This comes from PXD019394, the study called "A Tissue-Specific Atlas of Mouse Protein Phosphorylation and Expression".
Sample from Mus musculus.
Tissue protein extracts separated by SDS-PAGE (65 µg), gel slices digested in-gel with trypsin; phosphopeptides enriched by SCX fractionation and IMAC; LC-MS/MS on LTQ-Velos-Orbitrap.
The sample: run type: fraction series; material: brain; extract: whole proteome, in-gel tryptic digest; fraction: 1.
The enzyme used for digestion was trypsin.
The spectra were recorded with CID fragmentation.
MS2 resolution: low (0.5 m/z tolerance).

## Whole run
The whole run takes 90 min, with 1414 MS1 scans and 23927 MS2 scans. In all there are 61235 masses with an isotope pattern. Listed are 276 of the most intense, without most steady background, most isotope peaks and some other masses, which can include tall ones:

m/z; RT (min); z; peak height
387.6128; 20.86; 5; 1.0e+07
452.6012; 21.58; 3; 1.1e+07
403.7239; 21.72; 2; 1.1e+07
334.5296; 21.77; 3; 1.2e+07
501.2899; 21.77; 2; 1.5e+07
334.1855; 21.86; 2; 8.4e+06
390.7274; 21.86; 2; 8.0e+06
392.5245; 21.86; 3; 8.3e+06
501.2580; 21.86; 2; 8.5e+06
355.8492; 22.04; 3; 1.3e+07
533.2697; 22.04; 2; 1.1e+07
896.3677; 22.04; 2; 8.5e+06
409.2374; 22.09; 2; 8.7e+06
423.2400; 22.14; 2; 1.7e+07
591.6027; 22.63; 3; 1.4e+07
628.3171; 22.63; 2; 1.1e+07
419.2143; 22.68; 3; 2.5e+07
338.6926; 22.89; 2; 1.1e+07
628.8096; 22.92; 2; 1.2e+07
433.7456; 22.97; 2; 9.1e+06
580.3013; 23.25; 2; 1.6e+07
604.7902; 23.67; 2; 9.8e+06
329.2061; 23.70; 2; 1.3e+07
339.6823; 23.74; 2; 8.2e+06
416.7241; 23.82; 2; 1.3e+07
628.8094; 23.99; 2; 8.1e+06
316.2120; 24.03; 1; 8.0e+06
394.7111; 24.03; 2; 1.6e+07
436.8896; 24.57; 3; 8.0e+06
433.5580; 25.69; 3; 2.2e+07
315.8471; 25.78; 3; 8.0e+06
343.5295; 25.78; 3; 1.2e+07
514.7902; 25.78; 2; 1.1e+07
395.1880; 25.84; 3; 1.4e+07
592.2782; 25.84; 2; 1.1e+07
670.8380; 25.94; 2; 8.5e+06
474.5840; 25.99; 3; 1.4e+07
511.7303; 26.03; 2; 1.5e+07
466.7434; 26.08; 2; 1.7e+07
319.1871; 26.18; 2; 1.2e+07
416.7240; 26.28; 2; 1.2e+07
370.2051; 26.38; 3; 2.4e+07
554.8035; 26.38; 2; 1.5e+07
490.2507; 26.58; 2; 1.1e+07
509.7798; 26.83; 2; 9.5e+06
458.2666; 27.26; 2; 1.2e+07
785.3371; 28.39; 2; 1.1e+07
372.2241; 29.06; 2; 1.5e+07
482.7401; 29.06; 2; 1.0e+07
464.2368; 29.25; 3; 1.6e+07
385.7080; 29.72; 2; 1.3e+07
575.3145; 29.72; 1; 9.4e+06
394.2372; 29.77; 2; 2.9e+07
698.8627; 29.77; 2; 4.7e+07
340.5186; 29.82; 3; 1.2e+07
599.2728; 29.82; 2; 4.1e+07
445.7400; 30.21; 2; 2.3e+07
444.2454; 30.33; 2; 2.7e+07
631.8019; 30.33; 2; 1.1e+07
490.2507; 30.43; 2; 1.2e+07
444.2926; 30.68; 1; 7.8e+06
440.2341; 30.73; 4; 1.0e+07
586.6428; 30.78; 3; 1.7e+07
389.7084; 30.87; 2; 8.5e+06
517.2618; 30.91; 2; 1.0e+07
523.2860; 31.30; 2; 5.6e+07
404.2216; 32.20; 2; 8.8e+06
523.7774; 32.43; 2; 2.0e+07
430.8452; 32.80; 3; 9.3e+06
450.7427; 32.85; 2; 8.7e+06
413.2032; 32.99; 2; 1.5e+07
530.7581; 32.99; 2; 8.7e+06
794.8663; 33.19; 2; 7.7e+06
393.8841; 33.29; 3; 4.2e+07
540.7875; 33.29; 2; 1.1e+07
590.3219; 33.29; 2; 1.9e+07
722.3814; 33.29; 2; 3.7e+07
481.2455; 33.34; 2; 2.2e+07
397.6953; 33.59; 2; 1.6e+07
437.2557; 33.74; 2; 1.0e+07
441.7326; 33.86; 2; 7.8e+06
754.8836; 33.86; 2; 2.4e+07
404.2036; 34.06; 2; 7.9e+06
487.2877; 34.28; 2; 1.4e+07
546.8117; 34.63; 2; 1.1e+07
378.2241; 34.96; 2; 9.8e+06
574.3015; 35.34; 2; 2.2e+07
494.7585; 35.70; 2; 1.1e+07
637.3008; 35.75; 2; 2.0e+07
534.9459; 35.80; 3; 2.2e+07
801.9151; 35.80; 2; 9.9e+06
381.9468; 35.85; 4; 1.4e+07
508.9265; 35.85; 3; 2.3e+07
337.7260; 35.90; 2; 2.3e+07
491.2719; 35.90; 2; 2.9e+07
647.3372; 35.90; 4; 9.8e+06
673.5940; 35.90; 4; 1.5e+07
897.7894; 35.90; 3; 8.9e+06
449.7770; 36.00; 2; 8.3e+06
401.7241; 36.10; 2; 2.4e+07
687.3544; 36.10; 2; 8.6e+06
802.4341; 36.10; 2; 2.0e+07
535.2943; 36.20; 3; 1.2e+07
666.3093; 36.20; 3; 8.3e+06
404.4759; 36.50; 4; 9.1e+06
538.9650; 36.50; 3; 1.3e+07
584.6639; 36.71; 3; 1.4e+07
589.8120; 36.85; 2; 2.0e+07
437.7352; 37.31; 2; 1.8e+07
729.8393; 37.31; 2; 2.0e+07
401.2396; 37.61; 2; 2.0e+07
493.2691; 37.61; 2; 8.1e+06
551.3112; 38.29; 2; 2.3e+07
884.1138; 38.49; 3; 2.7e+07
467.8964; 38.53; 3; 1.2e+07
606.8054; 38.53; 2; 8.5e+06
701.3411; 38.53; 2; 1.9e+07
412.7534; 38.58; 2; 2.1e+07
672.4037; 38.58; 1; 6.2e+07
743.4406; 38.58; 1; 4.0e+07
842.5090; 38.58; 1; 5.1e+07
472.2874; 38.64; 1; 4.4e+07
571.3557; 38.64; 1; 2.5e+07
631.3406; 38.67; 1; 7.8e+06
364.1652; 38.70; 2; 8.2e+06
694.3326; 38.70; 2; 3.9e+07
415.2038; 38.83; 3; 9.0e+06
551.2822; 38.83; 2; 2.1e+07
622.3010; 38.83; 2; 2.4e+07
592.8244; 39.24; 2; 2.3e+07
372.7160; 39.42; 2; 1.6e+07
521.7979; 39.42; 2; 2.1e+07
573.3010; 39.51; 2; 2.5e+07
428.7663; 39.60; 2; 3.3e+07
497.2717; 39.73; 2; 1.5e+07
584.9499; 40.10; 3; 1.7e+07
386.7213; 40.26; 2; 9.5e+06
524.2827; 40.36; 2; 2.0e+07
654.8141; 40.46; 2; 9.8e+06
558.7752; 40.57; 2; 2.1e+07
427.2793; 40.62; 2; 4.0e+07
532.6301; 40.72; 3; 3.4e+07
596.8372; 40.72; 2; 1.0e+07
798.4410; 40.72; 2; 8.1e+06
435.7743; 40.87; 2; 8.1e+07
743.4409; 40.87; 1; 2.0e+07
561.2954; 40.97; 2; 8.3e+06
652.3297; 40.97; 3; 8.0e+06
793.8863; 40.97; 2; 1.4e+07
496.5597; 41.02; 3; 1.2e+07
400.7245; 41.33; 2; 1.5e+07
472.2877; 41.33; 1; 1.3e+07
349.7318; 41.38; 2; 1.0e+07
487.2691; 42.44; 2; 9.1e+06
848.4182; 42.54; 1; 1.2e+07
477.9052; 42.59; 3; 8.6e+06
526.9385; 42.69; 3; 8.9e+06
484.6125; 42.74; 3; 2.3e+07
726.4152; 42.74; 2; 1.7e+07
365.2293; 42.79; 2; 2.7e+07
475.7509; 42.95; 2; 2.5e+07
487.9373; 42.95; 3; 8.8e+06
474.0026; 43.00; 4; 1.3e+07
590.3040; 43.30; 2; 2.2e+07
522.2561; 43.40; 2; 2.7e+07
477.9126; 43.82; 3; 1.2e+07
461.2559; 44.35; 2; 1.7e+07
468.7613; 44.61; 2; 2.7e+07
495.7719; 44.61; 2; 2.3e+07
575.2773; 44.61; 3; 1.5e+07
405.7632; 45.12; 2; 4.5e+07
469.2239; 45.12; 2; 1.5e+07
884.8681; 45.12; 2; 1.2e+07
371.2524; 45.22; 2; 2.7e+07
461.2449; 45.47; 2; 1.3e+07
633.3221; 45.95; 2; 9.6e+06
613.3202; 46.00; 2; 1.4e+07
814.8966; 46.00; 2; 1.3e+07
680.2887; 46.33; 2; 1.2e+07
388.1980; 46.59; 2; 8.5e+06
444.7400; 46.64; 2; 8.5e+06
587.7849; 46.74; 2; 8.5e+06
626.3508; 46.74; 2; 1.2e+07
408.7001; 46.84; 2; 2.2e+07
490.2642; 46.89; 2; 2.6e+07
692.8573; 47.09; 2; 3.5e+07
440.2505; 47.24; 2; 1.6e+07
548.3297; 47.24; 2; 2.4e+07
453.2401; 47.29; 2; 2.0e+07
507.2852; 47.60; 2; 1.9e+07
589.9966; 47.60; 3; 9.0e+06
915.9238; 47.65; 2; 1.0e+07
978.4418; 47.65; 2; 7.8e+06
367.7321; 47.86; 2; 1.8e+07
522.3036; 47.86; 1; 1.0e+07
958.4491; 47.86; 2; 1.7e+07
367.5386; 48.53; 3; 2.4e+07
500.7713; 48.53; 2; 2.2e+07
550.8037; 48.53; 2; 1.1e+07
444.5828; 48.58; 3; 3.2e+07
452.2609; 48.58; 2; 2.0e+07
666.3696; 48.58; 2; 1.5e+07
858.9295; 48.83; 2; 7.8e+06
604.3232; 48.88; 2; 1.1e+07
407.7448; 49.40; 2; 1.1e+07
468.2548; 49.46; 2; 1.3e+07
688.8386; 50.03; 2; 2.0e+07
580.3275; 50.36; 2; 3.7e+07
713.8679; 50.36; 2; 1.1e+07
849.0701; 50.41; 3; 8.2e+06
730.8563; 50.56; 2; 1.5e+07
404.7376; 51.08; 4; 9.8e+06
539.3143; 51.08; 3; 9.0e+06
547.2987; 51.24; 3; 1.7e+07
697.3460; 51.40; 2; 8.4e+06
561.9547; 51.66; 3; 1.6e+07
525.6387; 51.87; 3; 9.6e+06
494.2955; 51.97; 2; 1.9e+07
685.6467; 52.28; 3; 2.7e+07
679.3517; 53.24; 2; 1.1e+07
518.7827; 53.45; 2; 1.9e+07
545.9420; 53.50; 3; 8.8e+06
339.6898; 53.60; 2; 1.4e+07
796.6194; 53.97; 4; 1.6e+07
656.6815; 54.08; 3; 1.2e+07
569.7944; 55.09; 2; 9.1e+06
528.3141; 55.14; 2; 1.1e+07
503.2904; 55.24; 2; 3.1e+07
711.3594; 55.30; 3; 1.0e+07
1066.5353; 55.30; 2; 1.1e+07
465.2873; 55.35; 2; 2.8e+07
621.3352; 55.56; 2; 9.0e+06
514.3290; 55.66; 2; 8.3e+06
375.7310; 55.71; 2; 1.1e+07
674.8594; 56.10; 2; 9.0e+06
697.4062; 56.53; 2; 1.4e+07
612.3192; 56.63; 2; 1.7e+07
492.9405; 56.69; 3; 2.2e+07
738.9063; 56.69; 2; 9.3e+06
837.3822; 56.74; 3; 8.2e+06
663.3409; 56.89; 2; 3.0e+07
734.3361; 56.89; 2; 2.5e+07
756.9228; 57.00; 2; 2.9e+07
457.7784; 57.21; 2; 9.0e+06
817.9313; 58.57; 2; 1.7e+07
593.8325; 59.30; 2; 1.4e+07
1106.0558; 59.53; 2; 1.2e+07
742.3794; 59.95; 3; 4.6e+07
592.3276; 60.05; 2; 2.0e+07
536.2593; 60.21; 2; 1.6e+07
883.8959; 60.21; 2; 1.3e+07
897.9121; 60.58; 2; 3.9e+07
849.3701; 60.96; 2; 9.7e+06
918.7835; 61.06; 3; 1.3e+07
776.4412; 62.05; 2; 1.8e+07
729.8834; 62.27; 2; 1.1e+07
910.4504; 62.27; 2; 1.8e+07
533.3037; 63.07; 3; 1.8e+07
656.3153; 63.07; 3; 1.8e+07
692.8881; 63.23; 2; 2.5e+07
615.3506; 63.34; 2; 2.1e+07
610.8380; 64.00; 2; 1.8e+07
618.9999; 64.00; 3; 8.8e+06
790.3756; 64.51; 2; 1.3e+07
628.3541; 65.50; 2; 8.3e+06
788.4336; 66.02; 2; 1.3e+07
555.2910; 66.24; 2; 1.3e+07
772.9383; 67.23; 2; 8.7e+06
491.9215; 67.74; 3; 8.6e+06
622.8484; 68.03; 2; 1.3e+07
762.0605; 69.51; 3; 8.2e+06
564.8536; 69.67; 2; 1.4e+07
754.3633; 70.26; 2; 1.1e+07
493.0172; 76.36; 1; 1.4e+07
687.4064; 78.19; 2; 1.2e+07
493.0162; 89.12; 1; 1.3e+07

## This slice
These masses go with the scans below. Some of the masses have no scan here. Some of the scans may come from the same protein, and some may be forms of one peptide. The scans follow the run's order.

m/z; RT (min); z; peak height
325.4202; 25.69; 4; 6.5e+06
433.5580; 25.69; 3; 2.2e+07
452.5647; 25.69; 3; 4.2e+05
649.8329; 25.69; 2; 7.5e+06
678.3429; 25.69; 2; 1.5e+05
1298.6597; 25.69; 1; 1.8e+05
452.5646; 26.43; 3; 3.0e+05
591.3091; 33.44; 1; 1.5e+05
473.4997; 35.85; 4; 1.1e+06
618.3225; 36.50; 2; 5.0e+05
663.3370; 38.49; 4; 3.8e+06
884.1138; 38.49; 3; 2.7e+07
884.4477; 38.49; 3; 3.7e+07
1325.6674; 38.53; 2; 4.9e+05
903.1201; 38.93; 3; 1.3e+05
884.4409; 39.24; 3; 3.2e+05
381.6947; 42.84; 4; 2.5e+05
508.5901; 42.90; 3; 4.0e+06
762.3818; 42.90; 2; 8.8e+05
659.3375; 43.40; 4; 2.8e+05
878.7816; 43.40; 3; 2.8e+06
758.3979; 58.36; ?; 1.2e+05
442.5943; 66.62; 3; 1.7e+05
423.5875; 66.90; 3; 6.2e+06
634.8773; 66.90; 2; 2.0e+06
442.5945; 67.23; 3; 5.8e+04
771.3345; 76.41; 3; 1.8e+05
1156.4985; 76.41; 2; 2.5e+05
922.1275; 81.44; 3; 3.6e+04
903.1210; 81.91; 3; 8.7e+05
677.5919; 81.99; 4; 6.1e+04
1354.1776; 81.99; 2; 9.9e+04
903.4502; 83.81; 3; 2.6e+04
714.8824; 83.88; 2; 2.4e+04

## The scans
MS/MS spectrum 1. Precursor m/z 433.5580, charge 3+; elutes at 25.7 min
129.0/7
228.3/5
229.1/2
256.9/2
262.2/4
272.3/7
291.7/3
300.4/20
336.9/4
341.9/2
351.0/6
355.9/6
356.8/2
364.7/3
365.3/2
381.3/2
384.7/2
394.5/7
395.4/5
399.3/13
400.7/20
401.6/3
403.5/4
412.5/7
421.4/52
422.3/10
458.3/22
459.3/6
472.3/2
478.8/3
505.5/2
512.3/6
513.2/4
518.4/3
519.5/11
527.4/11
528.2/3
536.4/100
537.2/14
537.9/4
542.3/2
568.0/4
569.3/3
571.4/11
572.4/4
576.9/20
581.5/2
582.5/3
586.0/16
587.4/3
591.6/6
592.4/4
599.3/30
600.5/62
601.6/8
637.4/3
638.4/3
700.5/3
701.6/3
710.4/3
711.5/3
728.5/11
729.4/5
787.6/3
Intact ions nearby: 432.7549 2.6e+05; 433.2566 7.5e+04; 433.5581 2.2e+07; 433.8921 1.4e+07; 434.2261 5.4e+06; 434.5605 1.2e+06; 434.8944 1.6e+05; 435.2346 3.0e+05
Match: VKDDIESLHDK (prob. 99%)
Interpreted peaks:
228.3: b2
262.2: y2
300.4: y5 2+
364.7: y6 2+
399.3: y3
400.7: y10 3+
421.4: y7 2+
458.3: b4
459.3: b4 M+1
478.8: y8 2+
512.3: y4
519.5: b9 2+
527.4: y9-H2O 2+
536.4: y9 2+
571.4: b5
572.4: b5 M+1
576.9: b10 2+
599.3: y5
600.5: y10 2+
728.5: y6
729.4: y6 M+1

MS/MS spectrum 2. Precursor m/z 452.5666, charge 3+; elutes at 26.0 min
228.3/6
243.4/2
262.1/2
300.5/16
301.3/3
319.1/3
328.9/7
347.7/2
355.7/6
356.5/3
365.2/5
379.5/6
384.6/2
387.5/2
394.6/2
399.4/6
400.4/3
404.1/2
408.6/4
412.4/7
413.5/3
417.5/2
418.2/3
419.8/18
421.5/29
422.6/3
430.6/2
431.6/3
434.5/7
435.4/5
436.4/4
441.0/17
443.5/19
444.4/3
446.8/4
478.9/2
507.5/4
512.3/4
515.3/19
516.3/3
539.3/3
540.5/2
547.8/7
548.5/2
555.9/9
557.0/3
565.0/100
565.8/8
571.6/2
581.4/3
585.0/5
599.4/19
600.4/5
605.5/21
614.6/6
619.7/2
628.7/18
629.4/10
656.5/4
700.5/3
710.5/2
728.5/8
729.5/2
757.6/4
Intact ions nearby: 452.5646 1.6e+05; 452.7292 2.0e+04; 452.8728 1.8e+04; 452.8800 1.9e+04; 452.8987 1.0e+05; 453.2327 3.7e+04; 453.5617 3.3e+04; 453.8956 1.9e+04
Match: VKD[Carbamidomethyl]DIESLHDK (prob. 35%); or [Carbamidomethyl]-VKDDIESLHDK (prob. 20%); or VKDD[Carbamidomethyl]IESLHDK (prob. 15%)
The doubt is over which residue is modified.
Interpreted peaks (best match):
228.3: b2
300.5: y5 2+
399.4: y3
419.8: y10 3+
421.5: y7 2+
512.3: y4
515.3: b4
516.3: b4 M+1
555.9: y9-H2O 2+
565.0: y9 2+
599.4: y5
600.4: y5 M+1
605.5: b10 2+
628.7: y10 2+ or b5
728.5: y6
729.5: y6 M+1
757.6: b6

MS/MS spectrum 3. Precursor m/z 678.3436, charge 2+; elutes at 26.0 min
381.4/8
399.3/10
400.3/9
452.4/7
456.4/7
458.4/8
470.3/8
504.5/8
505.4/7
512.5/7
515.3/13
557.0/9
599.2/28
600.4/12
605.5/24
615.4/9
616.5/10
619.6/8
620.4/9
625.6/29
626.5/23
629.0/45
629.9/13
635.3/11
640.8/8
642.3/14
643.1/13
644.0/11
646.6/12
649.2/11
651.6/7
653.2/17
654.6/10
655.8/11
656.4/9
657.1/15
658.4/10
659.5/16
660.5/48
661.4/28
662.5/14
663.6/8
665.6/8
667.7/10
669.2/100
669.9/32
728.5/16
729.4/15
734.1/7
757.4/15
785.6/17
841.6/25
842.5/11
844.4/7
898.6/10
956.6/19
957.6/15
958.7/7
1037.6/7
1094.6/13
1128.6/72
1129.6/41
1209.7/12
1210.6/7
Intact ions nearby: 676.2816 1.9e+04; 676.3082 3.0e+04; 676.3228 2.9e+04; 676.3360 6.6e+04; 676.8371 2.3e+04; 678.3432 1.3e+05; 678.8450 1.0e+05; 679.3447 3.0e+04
Against scan 1, this peptide measures about 57.02 Da heavier. Shared peaks include that scan's y3, y4 and y6. Shifted by that mass, divided by the ion's charge: that scan's b4 to 515.3, y10 2+ to 629.0.
Match: VKD[Carbamidomethyl]DIESLHDK (prob. 70%)
Interpreted peaks:
399.3: y3
400.3: b3
512.5: y4
515.3: b4
629.0: y10 2+
669.2: precursor-H2O 2+
728.5: y6
757.4: b6
841.6: y7
842.5: y7 M+1
844.4: b7
956.6: y8
1094.6: b9
1128.6: y9
1129.6: y9 M+1
1209.7: b10
1210.6: b10 M+1

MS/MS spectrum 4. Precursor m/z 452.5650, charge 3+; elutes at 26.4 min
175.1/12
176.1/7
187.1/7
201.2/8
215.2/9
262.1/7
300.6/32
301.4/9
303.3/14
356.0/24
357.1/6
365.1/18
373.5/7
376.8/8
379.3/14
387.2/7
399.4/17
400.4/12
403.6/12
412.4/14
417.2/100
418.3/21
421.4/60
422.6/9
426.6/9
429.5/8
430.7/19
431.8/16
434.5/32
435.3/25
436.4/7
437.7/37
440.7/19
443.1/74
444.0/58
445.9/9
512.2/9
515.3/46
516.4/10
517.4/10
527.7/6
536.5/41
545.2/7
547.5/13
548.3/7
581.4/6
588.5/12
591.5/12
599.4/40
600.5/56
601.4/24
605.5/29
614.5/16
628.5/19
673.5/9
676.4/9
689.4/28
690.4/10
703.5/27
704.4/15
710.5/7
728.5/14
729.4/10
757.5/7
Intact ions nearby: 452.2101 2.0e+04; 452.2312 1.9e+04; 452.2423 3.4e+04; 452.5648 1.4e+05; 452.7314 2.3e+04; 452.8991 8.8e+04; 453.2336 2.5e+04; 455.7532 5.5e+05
Against scan 1, the neutral mass is about 57.02 Da heavier. Recurring here: scan 1's y4, y5, y5 2+, y6, y6 2+, y7 2+, y9 2+ and y10 2+. Shifted by that mass, divided by the ion's charge: that scan's b4 to 515.3, b5 to 628.5, b10 2+ to 605.5.
Match: [Carbamidomethyl]-VKDDIESLHDK (prob. 85%)
Interpreted peaks:
262.1: y2
300.6: y5 2+
365.1: y6 2+
379.3: b6 2+
399.4: y3
421.4: y7 2+
512.2: y4
515.3: b4
516.4: b4 M+1
536.5: y9 2+
581.4: y5-H2O
599.4: y5
600.5: y10 2+
605.5: b10 2+
628.5: b5
710.5: y6-H2O
728.5: y6
757.5: b6

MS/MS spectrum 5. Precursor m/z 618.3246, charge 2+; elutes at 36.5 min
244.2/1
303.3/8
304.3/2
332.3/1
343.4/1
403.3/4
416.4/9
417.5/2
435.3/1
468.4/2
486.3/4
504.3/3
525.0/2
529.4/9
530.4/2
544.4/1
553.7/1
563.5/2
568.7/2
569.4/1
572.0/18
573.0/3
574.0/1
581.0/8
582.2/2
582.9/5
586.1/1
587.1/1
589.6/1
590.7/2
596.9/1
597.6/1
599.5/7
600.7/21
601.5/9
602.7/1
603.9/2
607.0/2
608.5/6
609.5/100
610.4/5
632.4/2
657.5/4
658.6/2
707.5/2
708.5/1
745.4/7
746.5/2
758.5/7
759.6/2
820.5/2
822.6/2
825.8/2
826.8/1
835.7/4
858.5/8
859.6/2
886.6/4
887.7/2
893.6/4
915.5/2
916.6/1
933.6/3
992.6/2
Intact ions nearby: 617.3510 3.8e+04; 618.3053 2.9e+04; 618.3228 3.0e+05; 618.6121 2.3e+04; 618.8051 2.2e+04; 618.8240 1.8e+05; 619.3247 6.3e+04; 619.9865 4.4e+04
Match: E[Carbamidomethyl]YQTQLIQR (prob. 55%); or [Carbamidomethyl]-EYQTQLIQR (prob. 15%)
The doubt is over which residue is modified.
Interpreted peaks (best match):
303.3: y2
416.4: y3
417.5: y3 M+1
529.4: y4
530.4: y4 M+1
609.5: precursor-H2O 2+
657.5: y5
658.6: y5 M+1
758.5: y6
759.6: y6 M+1
886.6: y7
887.7: y7 M+1
933.6: b7

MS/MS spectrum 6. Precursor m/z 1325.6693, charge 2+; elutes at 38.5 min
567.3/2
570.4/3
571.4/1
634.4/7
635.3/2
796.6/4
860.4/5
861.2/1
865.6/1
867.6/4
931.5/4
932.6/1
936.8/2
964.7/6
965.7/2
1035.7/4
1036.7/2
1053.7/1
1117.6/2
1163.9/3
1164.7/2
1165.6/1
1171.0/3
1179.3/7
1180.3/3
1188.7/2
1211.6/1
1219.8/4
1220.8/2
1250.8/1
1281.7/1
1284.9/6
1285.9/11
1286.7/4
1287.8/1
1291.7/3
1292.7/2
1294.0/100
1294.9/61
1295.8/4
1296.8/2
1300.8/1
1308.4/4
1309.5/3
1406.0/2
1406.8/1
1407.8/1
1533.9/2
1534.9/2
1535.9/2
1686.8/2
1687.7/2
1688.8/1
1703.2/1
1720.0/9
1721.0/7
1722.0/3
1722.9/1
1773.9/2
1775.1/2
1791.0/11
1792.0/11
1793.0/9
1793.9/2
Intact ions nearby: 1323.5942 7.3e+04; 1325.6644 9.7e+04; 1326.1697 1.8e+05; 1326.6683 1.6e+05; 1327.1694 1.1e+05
Match: VLRPQVTAVAQQNQGEAPEPQDM[Oxidation]K (prob. 99%)
Interpreted peaks:
634.4: y5
635.3: y5 M+1
860.4: y7
861.2: y7 M+1
865.6: b8
931.5: y8
932.6: y8 M+1
964.7: b9
965.7: b9 M+1
1035.7: b10
1036.7: b10 M+1
1117.6: y10
1163.9: b11
1164.7: b11 M+1
1219.8: y22 2+
1291.7: b12
1292.7: b12 M+1
1533.9: b14
1534.9: b14 M+1
1686.8: y15
1687.7: y15 M+1
1720.0: b16
1721.0: b16 M+1
1791.0: b17
1792.0: b17 M+1

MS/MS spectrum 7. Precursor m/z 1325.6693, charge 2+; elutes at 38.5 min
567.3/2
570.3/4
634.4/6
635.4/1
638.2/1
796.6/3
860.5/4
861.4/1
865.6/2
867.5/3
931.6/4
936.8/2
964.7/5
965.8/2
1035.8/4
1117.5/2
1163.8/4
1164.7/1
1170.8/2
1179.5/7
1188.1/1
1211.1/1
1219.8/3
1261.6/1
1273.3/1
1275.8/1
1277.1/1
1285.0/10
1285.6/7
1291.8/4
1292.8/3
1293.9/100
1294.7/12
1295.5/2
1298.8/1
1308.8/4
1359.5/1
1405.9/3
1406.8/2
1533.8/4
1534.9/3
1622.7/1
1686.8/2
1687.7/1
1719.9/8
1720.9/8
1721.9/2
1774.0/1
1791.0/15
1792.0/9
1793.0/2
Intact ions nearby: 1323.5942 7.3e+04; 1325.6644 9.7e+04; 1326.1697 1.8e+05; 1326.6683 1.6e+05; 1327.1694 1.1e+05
Same precursor as scan 6 and at about the same time. Shared peaks include scan 6's b14, b16, b17, y5, y7, y8, y10 and y22 2+.
Match: VLRPQVTAVAQQNQGEAPEPQDM[Oxidation]K (prob. 99%)
Interpreted peaks:
634.4: y5
635.4: y5 M+1
860.5: y7
861.4: y7 M+1
865.6: b8
931.6: y8
964.7: b9
965.8: b9 M+1
1035.8: b10
1117.5: y10
1163.8: b11
1164.7: b11 M+1
1219.8: y22 2+
1291.8: b12
1292.8: b12 M+1
1405.9: b13
1406.8: b13 M+1
1533.8: b14
1534.9: b14 M+1
1719.9: b16
1720.9: b16 M+1
1791.0: b17
1792.0: b17 M+1

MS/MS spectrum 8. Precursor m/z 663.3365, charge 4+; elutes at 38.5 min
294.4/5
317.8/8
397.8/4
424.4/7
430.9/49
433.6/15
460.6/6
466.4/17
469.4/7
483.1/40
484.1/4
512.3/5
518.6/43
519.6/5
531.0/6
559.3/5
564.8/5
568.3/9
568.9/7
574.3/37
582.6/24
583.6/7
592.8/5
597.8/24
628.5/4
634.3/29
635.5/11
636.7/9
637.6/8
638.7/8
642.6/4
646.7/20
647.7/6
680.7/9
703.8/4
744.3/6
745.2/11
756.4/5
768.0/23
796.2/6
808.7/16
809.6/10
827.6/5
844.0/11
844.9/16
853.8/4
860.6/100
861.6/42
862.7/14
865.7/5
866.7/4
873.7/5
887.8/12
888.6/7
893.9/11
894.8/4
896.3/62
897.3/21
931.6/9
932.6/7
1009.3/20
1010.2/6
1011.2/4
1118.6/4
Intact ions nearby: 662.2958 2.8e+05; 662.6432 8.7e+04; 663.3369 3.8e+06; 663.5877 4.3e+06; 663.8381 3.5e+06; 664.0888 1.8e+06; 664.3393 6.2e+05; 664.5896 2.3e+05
Same neutral mass as scan 6, in a different charge state and at about the same time. Shared peaks include scan 6's b8, y5 and y8.
Match: VLRPQVTAVAQQNQGEAPEPQDM[Oxidation]K (prob. 99%)
Interpreted peaks:
294.4: y2
317.8: y5 2+
397.8: b7 2+
430.9: y7 2+
433.6: b8 2+
466.4: b4
483.1: b9 2+
518.6: b10 2+
582.6: b11 2+
634.3: y5
635.5: y5 M+1
646.7: b12 2+
680.7: y12 2+
744.3: y13 2+
796.2: b15 2+
808.7: y14 2+
844.0: y15 2+
860.6: b16 2+ or y7
865.7: b8
893.9: y16 2+
896.3: b17 2+
931.6: y8
932.6: y8 M+1
1009.3: b19 2+

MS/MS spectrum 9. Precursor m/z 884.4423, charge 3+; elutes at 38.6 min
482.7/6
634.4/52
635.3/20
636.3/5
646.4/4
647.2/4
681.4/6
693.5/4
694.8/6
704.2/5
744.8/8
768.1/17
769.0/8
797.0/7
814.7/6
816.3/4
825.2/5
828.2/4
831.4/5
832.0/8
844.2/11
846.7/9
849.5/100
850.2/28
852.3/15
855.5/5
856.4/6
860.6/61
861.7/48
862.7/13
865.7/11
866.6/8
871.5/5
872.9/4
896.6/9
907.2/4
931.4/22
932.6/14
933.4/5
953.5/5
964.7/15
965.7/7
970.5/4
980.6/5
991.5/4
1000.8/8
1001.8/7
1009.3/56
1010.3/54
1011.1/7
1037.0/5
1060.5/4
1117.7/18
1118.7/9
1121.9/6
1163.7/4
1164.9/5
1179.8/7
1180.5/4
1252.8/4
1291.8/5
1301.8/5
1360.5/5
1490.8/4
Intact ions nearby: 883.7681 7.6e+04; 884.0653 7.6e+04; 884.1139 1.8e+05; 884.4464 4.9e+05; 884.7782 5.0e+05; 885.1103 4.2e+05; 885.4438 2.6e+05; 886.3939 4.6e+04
Against scan 6, the neutral mass is about 0.98 Da heavier. Shared peaks include scan 6's b8, b9, b11, b12, y5, y7, y8 and y10.
Match: VLRPQVTAVAQQN[Deamidated]QGEAPEPQDM[Oxidation]K (prob. 75%); or VLRPQVTAVAQQNQ[Deamidated]GEAPEPQDM[Oxidation]K (prob. 20%)
The doubt is over which residue is modified.
Interpreted peaks (best match):
634.4: y5
635.3: y5 M+1
646.4: b12 2+
693.5: b6
704.2: b13 2+
744.8: y13 2+
768.1: b14 2+
852.3: b16-H2O 2+
860.6: y7
865.7: b8
896.6: b17 2+
931.4: y8
932.6: y8 M+1
964.7: b9
965.7: b9 M+1
1000.8: b19-H2O 2+
1009.3: b19 2+
1060.5: y9
1117.7: y10
1118.7: y10 M+1
1163.7: b11
1179.8: b22 2+
1291.8: b12

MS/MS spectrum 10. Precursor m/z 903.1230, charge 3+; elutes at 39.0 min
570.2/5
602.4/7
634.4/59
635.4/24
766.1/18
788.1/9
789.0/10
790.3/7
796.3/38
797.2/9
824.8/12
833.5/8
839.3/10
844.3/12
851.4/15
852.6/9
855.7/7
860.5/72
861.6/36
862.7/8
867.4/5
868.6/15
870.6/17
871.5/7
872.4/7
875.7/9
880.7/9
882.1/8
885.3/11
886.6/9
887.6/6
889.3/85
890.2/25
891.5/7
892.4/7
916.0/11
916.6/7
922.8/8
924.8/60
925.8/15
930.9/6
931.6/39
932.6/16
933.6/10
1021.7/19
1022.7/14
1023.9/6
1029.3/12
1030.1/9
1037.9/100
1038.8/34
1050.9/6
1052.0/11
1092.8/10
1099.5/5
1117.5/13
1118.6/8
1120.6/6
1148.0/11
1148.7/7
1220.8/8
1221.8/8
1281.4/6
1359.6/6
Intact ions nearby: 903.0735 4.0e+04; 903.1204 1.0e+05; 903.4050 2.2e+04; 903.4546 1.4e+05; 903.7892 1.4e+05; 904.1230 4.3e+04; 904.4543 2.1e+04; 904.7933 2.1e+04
Compared with scan 6, this peptide measures about 57.02 Da heavier. The peaks in common include scan 6's y5, y7, y8 and y10. Shifted by that mass: scan 6's b9 to 1021.7, b10 to 1092.8, b11 to 1220.8.
Match: [Carbamidomethyl]-VLRPQVTAVAQQNQGEAPEPQDM[Oxidation]K (prob. 55%)
Interpreted peaks:
634.4: y5
635.4: y5 M+1
796.3: b14 2+
824.8: b15 2+
833.5: b7-H2O
844.3: y15 2+
851.4: y23 3+ or b7
860.5: y7
861.6: y7 M+1
889.3: b16 2+
924.8: b17 2+
931.6: y8
932.6: y8 M+1
1021.7: b9
1022.7: b9 M+1
1029.3: y19 2+ or b19-NH3 2+
1037.9: b19 2+
1092.8: b10
1099.5: y10-H2O
1117.5: y10
1118.6: y10 M+1
1220.8: b11
1221.8: b11 M+1
1281.4: b23 2+
1359.6: y12

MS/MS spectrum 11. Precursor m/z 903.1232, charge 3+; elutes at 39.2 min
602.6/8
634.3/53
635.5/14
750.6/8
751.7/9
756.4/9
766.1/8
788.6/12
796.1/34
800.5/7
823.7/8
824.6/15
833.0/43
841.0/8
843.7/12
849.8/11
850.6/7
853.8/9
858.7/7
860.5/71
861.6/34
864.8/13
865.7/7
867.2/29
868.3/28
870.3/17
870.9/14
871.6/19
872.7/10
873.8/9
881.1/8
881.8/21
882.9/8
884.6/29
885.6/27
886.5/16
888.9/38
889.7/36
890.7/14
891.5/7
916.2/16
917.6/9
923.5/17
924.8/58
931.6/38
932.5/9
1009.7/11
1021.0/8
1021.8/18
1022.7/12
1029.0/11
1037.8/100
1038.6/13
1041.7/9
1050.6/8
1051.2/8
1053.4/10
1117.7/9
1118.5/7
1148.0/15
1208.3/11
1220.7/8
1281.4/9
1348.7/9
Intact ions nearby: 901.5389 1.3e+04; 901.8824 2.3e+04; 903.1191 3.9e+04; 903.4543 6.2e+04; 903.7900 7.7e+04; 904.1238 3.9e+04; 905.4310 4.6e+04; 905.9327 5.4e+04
Match: [Carbamidomethyl]-VLRPQVTAVAQQNQGEAPEPQDM[Oxidation]K (prob. 30%)
Interpreted peaks:
634.3: y5
635.5: y5 M+1
750.6: b6
796.1: b14 2+
824.6: b15 2+
860.5: y7
861.6: y7 M+1
888.9: b16 2+
924.8: b17 2+
931.6: y8
932.5: y8 M+1
1021.8: b9
1022.7: b9 M+1
1037.8: b19 2+
1117.7: y10
1118.5: y10 M+1
1220.7: b11
1281.4: b23 2+
1348.7: b12

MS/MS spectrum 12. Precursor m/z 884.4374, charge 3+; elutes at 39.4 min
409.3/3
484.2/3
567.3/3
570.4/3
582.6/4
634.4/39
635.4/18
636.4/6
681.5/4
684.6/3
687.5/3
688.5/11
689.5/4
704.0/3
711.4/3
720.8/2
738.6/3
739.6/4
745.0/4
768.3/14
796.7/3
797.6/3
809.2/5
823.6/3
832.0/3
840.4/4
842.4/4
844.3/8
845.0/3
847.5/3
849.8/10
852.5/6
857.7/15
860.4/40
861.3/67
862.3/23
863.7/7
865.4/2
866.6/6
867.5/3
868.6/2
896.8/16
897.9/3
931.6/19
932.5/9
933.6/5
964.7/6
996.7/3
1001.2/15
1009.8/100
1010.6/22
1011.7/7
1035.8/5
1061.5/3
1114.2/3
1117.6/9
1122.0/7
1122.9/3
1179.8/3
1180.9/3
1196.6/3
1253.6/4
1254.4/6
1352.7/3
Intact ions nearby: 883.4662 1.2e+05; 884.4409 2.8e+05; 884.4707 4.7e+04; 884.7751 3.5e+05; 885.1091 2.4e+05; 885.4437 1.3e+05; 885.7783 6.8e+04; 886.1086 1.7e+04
Compared with scan 6, the neutral mass is about 0.97 Da heavier. The peaks in common include that scan's b9, b10, y5, y7, y8 and y10.
Match: VLRPQVTAVAQQN[Deamidated]QGEAPEPQDM[Oxidation]K (prob. 60%); or VLRPQVTAVAQQ[Deamidated]NQGEAPEPQDM[Oxidation]K (prob. 20%); or VLRPQVTAVAQ[Deamidated]QNQGEAPEPQDM[Oxidation]K (prob. 10%); or VLRPQVTAVAQQNQ[Deamidated]GEAPEPQDM[Oxidation]K (prob. 5%)
The doubt is over which residue is modified.
Interpreted peaks (best match):
409.3: y3
634.4: y5
635.4: y5 M+1
704.0: b13 2+
745.0: y13 2+
768.3: b14 2+
796.7: b15 2+
809.2: y14 2+
860.4: y7
861.3: b16 2+
896.8: b17 2+
931.6: y8
932.5: y8 M+1
964.7: b9
1009.8: b19 2+
1035.8: b10
1117.6: y10
1179.8: b22 2+

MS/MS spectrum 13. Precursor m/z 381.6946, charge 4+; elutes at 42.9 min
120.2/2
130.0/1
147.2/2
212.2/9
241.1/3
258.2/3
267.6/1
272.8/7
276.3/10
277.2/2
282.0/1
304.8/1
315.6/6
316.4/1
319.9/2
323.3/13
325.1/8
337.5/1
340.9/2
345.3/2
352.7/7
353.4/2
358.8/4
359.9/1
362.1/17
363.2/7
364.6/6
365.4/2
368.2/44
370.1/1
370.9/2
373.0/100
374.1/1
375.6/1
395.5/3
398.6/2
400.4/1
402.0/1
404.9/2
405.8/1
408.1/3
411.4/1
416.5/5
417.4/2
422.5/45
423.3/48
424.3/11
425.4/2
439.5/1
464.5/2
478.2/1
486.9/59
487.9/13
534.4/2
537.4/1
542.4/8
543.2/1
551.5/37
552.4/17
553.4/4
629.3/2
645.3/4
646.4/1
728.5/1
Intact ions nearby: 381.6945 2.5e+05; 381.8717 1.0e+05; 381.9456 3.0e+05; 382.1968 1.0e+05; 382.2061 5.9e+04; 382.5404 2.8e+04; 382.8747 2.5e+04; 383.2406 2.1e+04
Match: KLMHVAYEEFEK (prob. 99%)
Interpreted peaks:
120.2: F immonium
147.2: y1
212.2: y3 2+
258.2: y2-H2O
276.3: y2
340.9: b6 2+
345.3: a3
362.1: b9-H2O 3+
368.2: b9 3+
422.5: b7 2+
423.3: y3
424.3: y3 M+1
486.9: b8 2+
534.4: y4-H2O
551.5: b9 2+

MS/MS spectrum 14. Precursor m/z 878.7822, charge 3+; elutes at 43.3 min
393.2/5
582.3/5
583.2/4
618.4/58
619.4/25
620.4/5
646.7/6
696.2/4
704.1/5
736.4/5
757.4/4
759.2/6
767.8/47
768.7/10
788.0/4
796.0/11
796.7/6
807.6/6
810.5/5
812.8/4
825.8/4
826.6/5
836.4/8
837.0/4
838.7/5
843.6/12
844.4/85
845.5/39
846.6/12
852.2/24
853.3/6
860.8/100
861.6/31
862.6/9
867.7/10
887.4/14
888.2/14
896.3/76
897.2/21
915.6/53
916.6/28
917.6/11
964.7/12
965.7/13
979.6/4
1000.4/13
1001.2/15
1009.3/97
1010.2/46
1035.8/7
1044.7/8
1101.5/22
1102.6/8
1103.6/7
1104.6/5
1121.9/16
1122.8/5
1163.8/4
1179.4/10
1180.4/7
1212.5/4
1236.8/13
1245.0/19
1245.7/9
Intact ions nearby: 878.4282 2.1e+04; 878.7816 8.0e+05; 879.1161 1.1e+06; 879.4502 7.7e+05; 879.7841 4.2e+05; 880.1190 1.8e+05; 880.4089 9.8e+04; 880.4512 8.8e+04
Relative to scan 8, this peptide measures about 15.99 Da lighter. The peaks in common include that scan's b12 2+, b15 2+, b17 2+ and b19 2+. Moved by the same mass, divided by the ion's charge: that scan's y5 to 618.4, y8 to 915.6, y13 2+ to 736.4.
Match: VLRPQVTAVAQQNQGEAPEPQDMK (prob. 99%)
Interpreted peaks:
393.2: y3
618.4: y5
619.4: y5 M+1
646.7: b12 2+
736.4: y13 2+
767.8: b14 2+
796.0: b15 2+
844.4: y7
845.5: y7 M+1
860.8: b16 2+
896.3: b17 2+
915.6: y8
916.6: y8 M+1
964.7: b9
1009.3: b19 2+
1035.8: b10
1044.7: y9
1101.5: y10
1102.6: y10 M+1
1121.9: b21 2+
1163.8: b11
1179.4: b22 2+
1212.5: y11-NH3
1245.0: b23 2+

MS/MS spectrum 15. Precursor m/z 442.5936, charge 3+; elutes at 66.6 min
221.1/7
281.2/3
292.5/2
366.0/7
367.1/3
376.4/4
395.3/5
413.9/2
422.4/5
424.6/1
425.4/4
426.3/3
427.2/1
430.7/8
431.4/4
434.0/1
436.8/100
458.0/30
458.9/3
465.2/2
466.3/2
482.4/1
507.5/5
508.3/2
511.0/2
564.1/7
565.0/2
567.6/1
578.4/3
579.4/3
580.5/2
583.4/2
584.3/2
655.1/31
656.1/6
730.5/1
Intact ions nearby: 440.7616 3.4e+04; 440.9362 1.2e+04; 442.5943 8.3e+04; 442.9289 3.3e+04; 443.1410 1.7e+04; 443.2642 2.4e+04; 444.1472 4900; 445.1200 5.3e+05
Match: QALVAIFTH[Carbamidomethyl]LR (prob. 70%)
Interpreted peaks:
366.0: y5 2+
422.4: y6 2+
436.8: precursor-H2O 3+
458.0: y7 2+
507.5: y8 2+
564.1: y9 2+
578.4: b6-H2O
583.4: y4

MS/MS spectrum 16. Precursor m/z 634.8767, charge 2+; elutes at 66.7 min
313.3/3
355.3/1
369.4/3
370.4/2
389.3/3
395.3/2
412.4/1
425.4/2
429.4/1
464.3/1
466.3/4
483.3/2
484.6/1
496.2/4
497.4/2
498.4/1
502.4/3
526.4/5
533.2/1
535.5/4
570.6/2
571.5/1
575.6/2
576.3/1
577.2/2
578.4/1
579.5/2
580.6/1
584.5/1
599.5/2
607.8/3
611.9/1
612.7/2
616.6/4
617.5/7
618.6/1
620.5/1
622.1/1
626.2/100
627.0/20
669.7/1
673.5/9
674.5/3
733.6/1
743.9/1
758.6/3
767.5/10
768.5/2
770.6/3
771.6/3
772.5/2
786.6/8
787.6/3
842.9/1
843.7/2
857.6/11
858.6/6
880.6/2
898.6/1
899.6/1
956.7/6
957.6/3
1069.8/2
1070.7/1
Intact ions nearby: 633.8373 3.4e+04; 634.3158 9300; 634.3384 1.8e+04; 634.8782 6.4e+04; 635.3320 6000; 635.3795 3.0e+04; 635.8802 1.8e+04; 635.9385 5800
Match: QALVAIFTHLR (prob. 99%)
Interpreted peaks:
313.3: b3
425.4: y3
466.3: b5-NH3
526.4: y4
535.5: y9 2+
626.2: precursor-H2O 2+
673.5: y5
674.5: y5 M+1
786.6: y6
787.6: y6 M+1
857.6: y7
858.6: y7 M+1
956.7: y8
957.6: y8 M+1

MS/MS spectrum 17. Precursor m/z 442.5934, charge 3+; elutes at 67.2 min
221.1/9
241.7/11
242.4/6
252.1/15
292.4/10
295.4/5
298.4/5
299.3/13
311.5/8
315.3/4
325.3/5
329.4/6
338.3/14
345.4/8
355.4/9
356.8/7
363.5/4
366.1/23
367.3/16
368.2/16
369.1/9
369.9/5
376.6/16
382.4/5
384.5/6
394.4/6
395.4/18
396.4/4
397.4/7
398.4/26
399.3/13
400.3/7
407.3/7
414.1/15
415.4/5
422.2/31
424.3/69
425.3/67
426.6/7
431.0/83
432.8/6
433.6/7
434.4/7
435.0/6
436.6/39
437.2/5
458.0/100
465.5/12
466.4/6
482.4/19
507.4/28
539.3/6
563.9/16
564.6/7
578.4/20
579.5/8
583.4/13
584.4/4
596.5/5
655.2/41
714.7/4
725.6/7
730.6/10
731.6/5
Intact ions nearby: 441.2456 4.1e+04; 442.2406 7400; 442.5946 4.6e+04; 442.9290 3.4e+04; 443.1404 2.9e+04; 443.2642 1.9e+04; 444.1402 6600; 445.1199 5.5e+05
Compared with scan 16, the neutral mass is about 57.02 Da heavier. Moved by the same mass, divided by the ion's charge: that scan's y3 to 482.4, y4 to 583.4, y9 2+ to 563.9.
Match: QALVAIFTH[Carbamidomethyl]LR (prob. 65%)
Interpreted peaks:
292.4: y4 2+
366.1: y5 2+
376.6: y9 3+
422.2: y6 2+
436.6: precursor-H2O 3+
458.0: y7 2+
482.4: y3
507.4: y8 2+
563.9: y9 2+
583.4: y4
584.4: y4 M+1
596.5: b6

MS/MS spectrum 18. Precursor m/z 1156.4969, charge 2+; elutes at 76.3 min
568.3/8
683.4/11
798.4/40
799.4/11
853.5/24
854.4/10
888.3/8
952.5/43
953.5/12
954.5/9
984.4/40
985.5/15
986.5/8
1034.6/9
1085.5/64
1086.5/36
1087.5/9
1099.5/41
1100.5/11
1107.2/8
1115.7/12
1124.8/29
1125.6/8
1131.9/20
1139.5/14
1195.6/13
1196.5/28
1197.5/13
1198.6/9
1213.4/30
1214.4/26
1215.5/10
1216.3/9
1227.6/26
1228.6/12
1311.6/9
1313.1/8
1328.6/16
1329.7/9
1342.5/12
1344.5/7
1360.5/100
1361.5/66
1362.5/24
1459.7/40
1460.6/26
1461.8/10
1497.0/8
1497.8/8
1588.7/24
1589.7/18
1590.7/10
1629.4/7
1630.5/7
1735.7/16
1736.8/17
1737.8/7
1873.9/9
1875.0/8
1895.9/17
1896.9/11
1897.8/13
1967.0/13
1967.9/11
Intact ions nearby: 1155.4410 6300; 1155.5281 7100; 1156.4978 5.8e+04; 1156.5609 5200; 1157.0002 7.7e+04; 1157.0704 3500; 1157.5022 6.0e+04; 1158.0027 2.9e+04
Match: VM[Oxidation]VAC[Carbamidomethyl]FEVFQTWDDEYEK (prob. 99%)
Interpreted peaks:
568.3: y4
683.4: y5
798.4: y6
799.4: y6 M+1
853.5: b7
854.4: b7 M+1
952.5: b8
953.5: b8 M+1
984.4: y7
985.5: y7 M+1
1085.5: y8
1086.5: y8 M+1
1099.5: b9
1100.5: b9 M+1
1107.2: y17 2+
1195.6: y9-H2O
1196.5: y9-NH3
1197.5: y9-NH3 M+1
1213.4: y9
1214.4: y9 M+1
1227.6: b10
1228.6: b10 M+1
1311.6: b11-NH3
1328.6: b11
1329.7: b11 M+1
1360.5: y10
1361.5: y10 M+1
1459.7: y11
1460.6: y11 M+1
1497.8: b12-NH3
1588.7: y12
1589.7: y12 M+1
1735.7: y13
1736.8: y13 M+1
1873.9: b15
1875.0: b15 M+1
1895.9: y14
1896.9: y14 M+1
1967.0: y15
1967.9: y15 M+1

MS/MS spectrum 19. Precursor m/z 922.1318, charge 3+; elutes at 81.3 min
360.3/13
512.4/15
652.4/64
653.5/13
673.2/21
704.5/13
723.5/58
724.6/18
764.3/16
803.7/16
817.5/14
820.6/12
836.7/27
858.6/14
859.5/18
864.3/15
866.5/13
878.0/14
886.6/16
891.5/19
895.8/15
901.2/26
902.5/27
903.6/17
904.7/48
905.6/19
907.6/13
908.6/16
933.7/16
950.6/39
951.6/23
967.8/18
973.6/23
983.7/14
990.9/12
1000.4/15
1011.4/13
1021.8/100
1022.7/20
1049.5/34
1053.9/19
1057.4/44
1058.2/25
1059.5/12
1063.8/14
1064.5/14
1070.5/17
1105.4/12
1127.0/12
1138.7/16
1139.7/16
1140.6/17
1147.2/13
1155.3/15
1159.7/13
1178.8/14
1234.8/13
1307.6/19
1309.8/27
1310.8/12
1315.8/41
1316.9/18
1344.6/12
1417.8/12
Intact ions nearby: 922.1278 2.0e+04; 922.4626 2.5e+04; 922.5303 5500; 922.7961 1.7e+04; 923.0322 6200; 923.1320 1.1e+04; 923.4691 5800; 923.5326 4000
Match: VAEVLFD[Carbamidomethyl]AADANAIEEVNLAYENVK (prob. 75%)
Interpreted peaks:
360.3: y3
512.4: b5
652.4: y5
653.5: y5 M+1
673.2: b13 2+
723.5: y6
724.6: y6 M+1
803.7: y14 2+
858.6: b16 2+
902.5: b8
903.6: b8 M+1
950.6: y8
951.6: y8 M+1
967.8: y18 2+
973.6: b9
1021.8: b19 2+
1049.5: y9
1053.9: y19 2+
1057.4: b20 2+
1070.5: b10-H2O
1127.0: y20 2+
1138.7: b21 2+
1159.7: b11
1178.8: y10
1307.6: y11
1309.8: b24 2+
1344.6: b13

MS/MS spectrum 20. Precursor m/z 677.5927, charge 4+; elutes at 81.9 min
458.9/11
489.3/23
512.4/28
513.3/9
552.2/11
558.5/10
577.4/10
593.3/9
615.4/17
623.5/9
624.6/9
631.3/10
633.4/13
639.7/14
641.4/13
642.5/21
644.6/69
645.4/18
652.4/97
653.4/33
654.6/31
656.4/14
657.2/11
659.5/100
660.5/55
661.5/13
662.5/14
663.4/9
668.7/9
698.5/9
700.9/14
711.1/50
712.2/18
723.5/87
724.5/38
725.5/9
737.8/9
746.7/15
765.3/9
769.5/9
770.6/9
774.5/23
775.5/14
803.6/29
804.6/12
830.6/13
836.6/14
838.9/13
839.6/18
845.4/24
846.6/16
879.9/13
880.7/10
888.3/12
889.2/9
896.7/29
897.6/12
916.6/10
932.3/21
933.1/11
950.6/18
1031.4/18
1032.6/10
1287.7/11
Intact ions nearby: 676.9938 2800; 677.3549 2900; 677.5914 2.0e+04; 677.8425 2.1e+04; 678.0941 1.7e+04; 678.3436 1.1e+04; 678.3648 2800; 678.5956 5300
Match: VAEVLFDAADANAIEEVNLAYENVK (prob. 99%)
Interpreted peaks:
489.3: y4
512.4: b5
513.3: b5 M+1
641.4: b6-H2O
644.6: b13 2+
652.4: y5
653.4: y5 M+1
659.5: b6
660.5: b6 M+1
700.9: b14 2+
711.1: y12 2+
723.5: y6
724.5: y6 M+1
746.7: y13 2+
774.5: b7
775.5: b7 M+1
803.6: y14 2+
836.6: y7
845.4: b8
846.6: b8 M+1
896.7: y16 2+
916.6: b9
932.3: y17 2+
950.6: y8
1287.7: b13

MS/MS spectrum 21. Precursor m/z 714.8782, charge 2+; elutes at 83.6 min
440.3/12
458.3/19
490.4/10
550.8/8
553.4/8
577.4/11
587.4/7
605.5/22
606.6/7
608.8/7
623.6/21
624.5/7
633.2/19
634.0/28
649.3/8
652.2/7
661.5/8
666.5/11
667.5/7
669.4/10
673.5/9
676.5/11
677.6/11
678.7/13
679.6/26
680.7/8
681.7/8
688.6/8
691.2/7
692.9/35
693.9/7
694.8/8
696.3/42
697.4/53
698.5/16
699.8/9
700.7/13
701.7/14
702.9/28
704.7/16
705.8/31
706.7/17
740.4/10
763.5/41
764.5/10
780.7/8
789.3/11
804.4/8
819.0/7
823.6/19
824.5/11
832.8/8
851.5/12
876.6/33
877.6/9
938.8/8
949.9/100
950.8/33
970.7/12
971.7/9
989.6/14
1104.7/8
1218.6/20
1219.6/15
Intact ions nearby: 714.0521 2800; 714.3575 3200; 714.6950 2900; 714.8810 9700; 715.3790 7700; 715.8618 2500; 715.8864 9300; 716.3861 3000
Match: PLNDLLSATELDK (prob. 99%)
Interpreted peaks:
440.3: b4
553.4: b5
587.4: y5-H2O
605.5: y5
606.6: y5 M+1
649.3: b6-NH3
666.5: b6 or y12 2+
676.5: y6
705.8: precursor-H2O 2+
763.5: y7
764.5: y7 M+1
876.6: y8
877.6: y8 M+1
989.6: y9
1104.7: y10
1218.6: y11
1219.6: y11 M+1

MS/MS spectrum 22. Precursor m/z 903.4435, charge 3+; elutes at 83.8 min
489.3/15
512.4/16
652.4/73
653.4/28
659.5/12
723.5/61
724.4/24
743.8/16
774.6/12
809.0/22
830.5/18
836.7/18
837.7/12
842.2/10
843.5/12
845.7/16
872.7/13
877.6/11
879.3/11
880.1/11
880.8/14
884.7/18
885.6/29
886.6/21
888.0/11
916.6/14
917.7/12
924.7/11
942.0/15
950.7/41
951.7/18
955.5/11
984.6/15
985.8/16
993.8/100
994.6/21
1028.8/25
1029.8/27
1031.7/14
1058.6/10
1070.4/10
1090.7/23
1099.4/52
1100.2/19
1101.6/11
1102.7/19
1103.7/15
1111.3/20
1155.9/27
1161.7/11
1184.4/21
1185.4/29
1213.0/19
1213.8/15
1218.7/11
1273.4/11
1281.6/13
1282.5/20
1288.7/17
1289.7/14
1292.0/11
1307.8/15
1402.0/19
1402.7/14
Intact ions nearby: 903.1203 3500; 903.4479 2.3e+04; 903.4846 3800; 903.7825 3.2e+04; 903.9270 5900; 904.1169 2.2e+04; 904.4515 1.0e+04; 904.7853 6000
Compared with scan 20, the neutral mass is about 0.97 Da heavier. Shared peaks include scan 20's b7, b8, b9, y4, y5, y6, y7 and y8.
Match: VAEVLFDAADAN[Deamidated]AIEEVNLAYENVK (prob. 95%)
Interpreted peaks:
489.3: y4
512.4: b5
652.4: y5
653.4: y5 M+1
659.5: b6
723.5: y6
724.4: y6 M+1
774.6: b7
836.7: y7
837.7: y7 M+1
845.7: b8
880.1: b17 2+
916.6: b9
950.7: y8
951.7: y8 M+1
993.8: b19 2+
1031.7: b10
1099.4: y20 2+
1102.7: b11
1103.7: b11 M+1
1155.9: y21 2+
1161.7: y10-NH3
1288.7: b13
1289.7: b13 M+1
1307.8: y11
1402.0: b14

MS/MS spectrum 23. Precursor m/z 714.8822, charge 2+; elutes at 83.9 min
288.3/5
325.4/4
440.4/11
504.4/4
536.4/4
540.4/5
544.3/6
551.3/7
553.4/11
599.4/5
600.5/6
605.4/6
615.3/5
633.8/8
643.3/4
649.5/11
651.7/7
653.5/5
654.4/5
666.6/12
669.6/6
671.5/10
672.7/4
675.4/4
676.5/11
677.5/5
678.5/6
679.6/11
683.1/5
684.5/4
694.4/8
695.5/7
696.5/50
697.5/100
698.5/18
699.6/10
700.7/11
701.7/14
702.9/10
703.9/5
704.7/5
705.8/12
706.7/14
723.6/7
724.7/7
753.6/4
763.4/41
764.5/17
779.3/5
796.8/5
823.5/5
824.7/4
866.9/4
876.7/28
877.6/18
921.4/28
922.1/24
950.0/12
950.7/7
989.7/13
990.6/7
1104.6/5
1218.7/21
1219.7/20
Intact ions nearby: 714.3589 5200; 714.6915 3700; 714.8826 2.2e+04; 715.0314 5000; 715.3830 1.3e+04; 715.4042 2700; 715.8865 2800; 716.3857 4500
Same precursor as scan 21 and at about the same time. Shared peaks include scan 21's b5, y5, y6, y7, y8, y9, y10 and y11.
Match: PLNDLLSATELDK (prob. 99%)
Interpreted peaks:
325.4: b3
440.4: b4
504.4: y4
536.4: b5-NH3
553.4: b5
605.4: y5
649.5: b6-NH3
666.6: b6
676.5: y6
677.5: y6 M+1
705.8: precursor-H2O 2+
753.6: b7
763.4: y7
764.5: y7 M+1
876.7: y8
877.6: y8 M+1
989.7: y9
990.6: y9 M+1
1104.6: y10
1218.7: y11
1219.7: y11 M+1

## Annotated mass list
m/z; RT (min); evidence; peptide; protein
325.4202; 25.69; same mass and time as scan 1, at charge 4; VKDDIESLHDK; Dync1h1
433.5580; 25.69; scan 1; VKDDIESLHDK; Dync1h1
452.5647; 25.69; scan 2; VKD[Carbamidomethyl]DIESLHDK (only a guess); Dync1h1, if the peptide is right
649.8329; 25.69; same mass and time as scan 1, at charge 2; VKDDIESLHDK; Dync1h1
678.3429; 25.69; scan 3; VKD[Carbamidomethyl]DIESLHDK (uncertain); Dync1h1, if the peptide is right
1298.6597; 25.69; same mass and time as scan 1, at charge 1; VKDDIESLHDK; Dync1h1
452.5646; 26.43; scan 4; [Carbamidomethyl]-VKDDIESLHDK; Dync1h1
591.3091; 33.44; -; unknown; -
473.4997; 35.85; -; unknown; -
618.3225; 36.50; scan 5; E[Carbamidomethyl]YQTQLIQR (uncertain); Dync1h1, if the peptide is right
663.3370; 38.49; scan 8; VLRPQVTAVAQQNQGEAPEPQDM[Oxidation]K; Dync1h1
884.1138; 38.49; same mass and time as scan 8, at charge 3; VLRPQVTAVAQQNQGEAPEPQDM[Oxidation]K; Dync1h1
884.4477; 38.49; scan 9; VLRPQVTAVAQQN[Deamidated]QGEAPEPQDM[Oxidation]K (site uncertain); Dync1h1
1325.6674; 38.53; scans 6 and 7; VLRPQVTAVAQQNQGEAPEPQDM[Oxidation]K; Dync1h1
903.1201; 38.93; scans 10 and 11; [Carbamidomethyl]-VLRPQVTAVAQQNQGEAPEPQDM[Oxidation]K (uncertain); Dync1h1, if the peptide is right
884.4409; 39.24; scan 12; VLRPQVTAVAQQN[Deamidated]QGEAPEPQDM[Oxidation]K (site uncertain); Dync1h1
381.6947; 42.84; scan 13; KLMHVAYEEFEK; Dync1h1
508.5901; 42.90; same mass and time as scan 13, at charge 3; KLMHVAYEEFEK; Dync1h1
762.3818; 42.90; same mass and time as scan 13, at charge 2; KLMHVAYEEFEK; Dync1h1
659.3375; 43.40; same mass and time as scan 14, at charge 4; VLRPQVTAVAQQNQGEAPEPQDMK; Dync1h1
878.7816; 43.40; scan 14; VLRPQVTAVAQQNQGEAPEPQDMK; Dync1h1
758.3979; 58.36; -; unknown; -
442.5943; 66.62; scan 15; QALVAIFTH[Carbamidomethyl]LR (uncertain); Dync1h1, if the peptide is right
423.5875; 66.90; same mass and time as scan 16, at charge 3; QALVAIFTHLR; Dync1h1
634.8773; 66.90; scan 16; QALVAIFTHLR; Dync1h1
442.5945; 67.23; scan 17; QALVAIFTH[Carbamidomethyl]LR (uncertain); Dync1h1, if the peptide is right
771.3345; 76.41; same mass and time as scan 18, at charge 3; VM[Oxidation]VAC[Carbamidomethyl]FEVFQTWDDEYEK; Dync1h1
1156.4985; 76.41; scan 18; VM[Oxidation]VAC[Carbamidomethyl]FEVFQTWDDEYEK; Dync1h1
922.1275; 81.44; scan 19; VAEVLFD[Carbamidomethyl]AADANAIEEVNLAYENVK (uncertain); Dync1h1, if the peptide is right
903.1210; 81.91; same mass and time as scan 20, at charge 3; VAEVLFDAADANAIEEVNLAYENVK; Dync1h1
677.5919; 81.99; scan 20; VAEVLFDAADANAIEEVNLAYENVK; Dync1h1
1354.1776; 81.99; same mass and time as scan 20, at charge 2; VAEVLFDAADANAIEEVNLAYENVK; Dync1h1
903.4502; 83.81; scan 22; VAEVLFDAADAN[Deamidated]AIEEVNLAYENVK; Dync1h1
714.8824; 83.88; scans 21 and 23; PLNDLLSATELDK; Dync1h1

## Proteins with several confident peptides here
- Scans 1, 4, 6, 7, 8, 9, 12, 13, 14, 16, 18, 20, 21, 22 and 23: 7 peptides of Cytoplasmic dynein 1 heavy chain 1 (Dync1h1, Q9JHU4). These scans cover residues 338-350, 353-363, 398-427, 481-529 and 610-620 of its 4644 residues. Scans 2, 3, 5, 10, 11, 15, 17 and 19 may belong here too.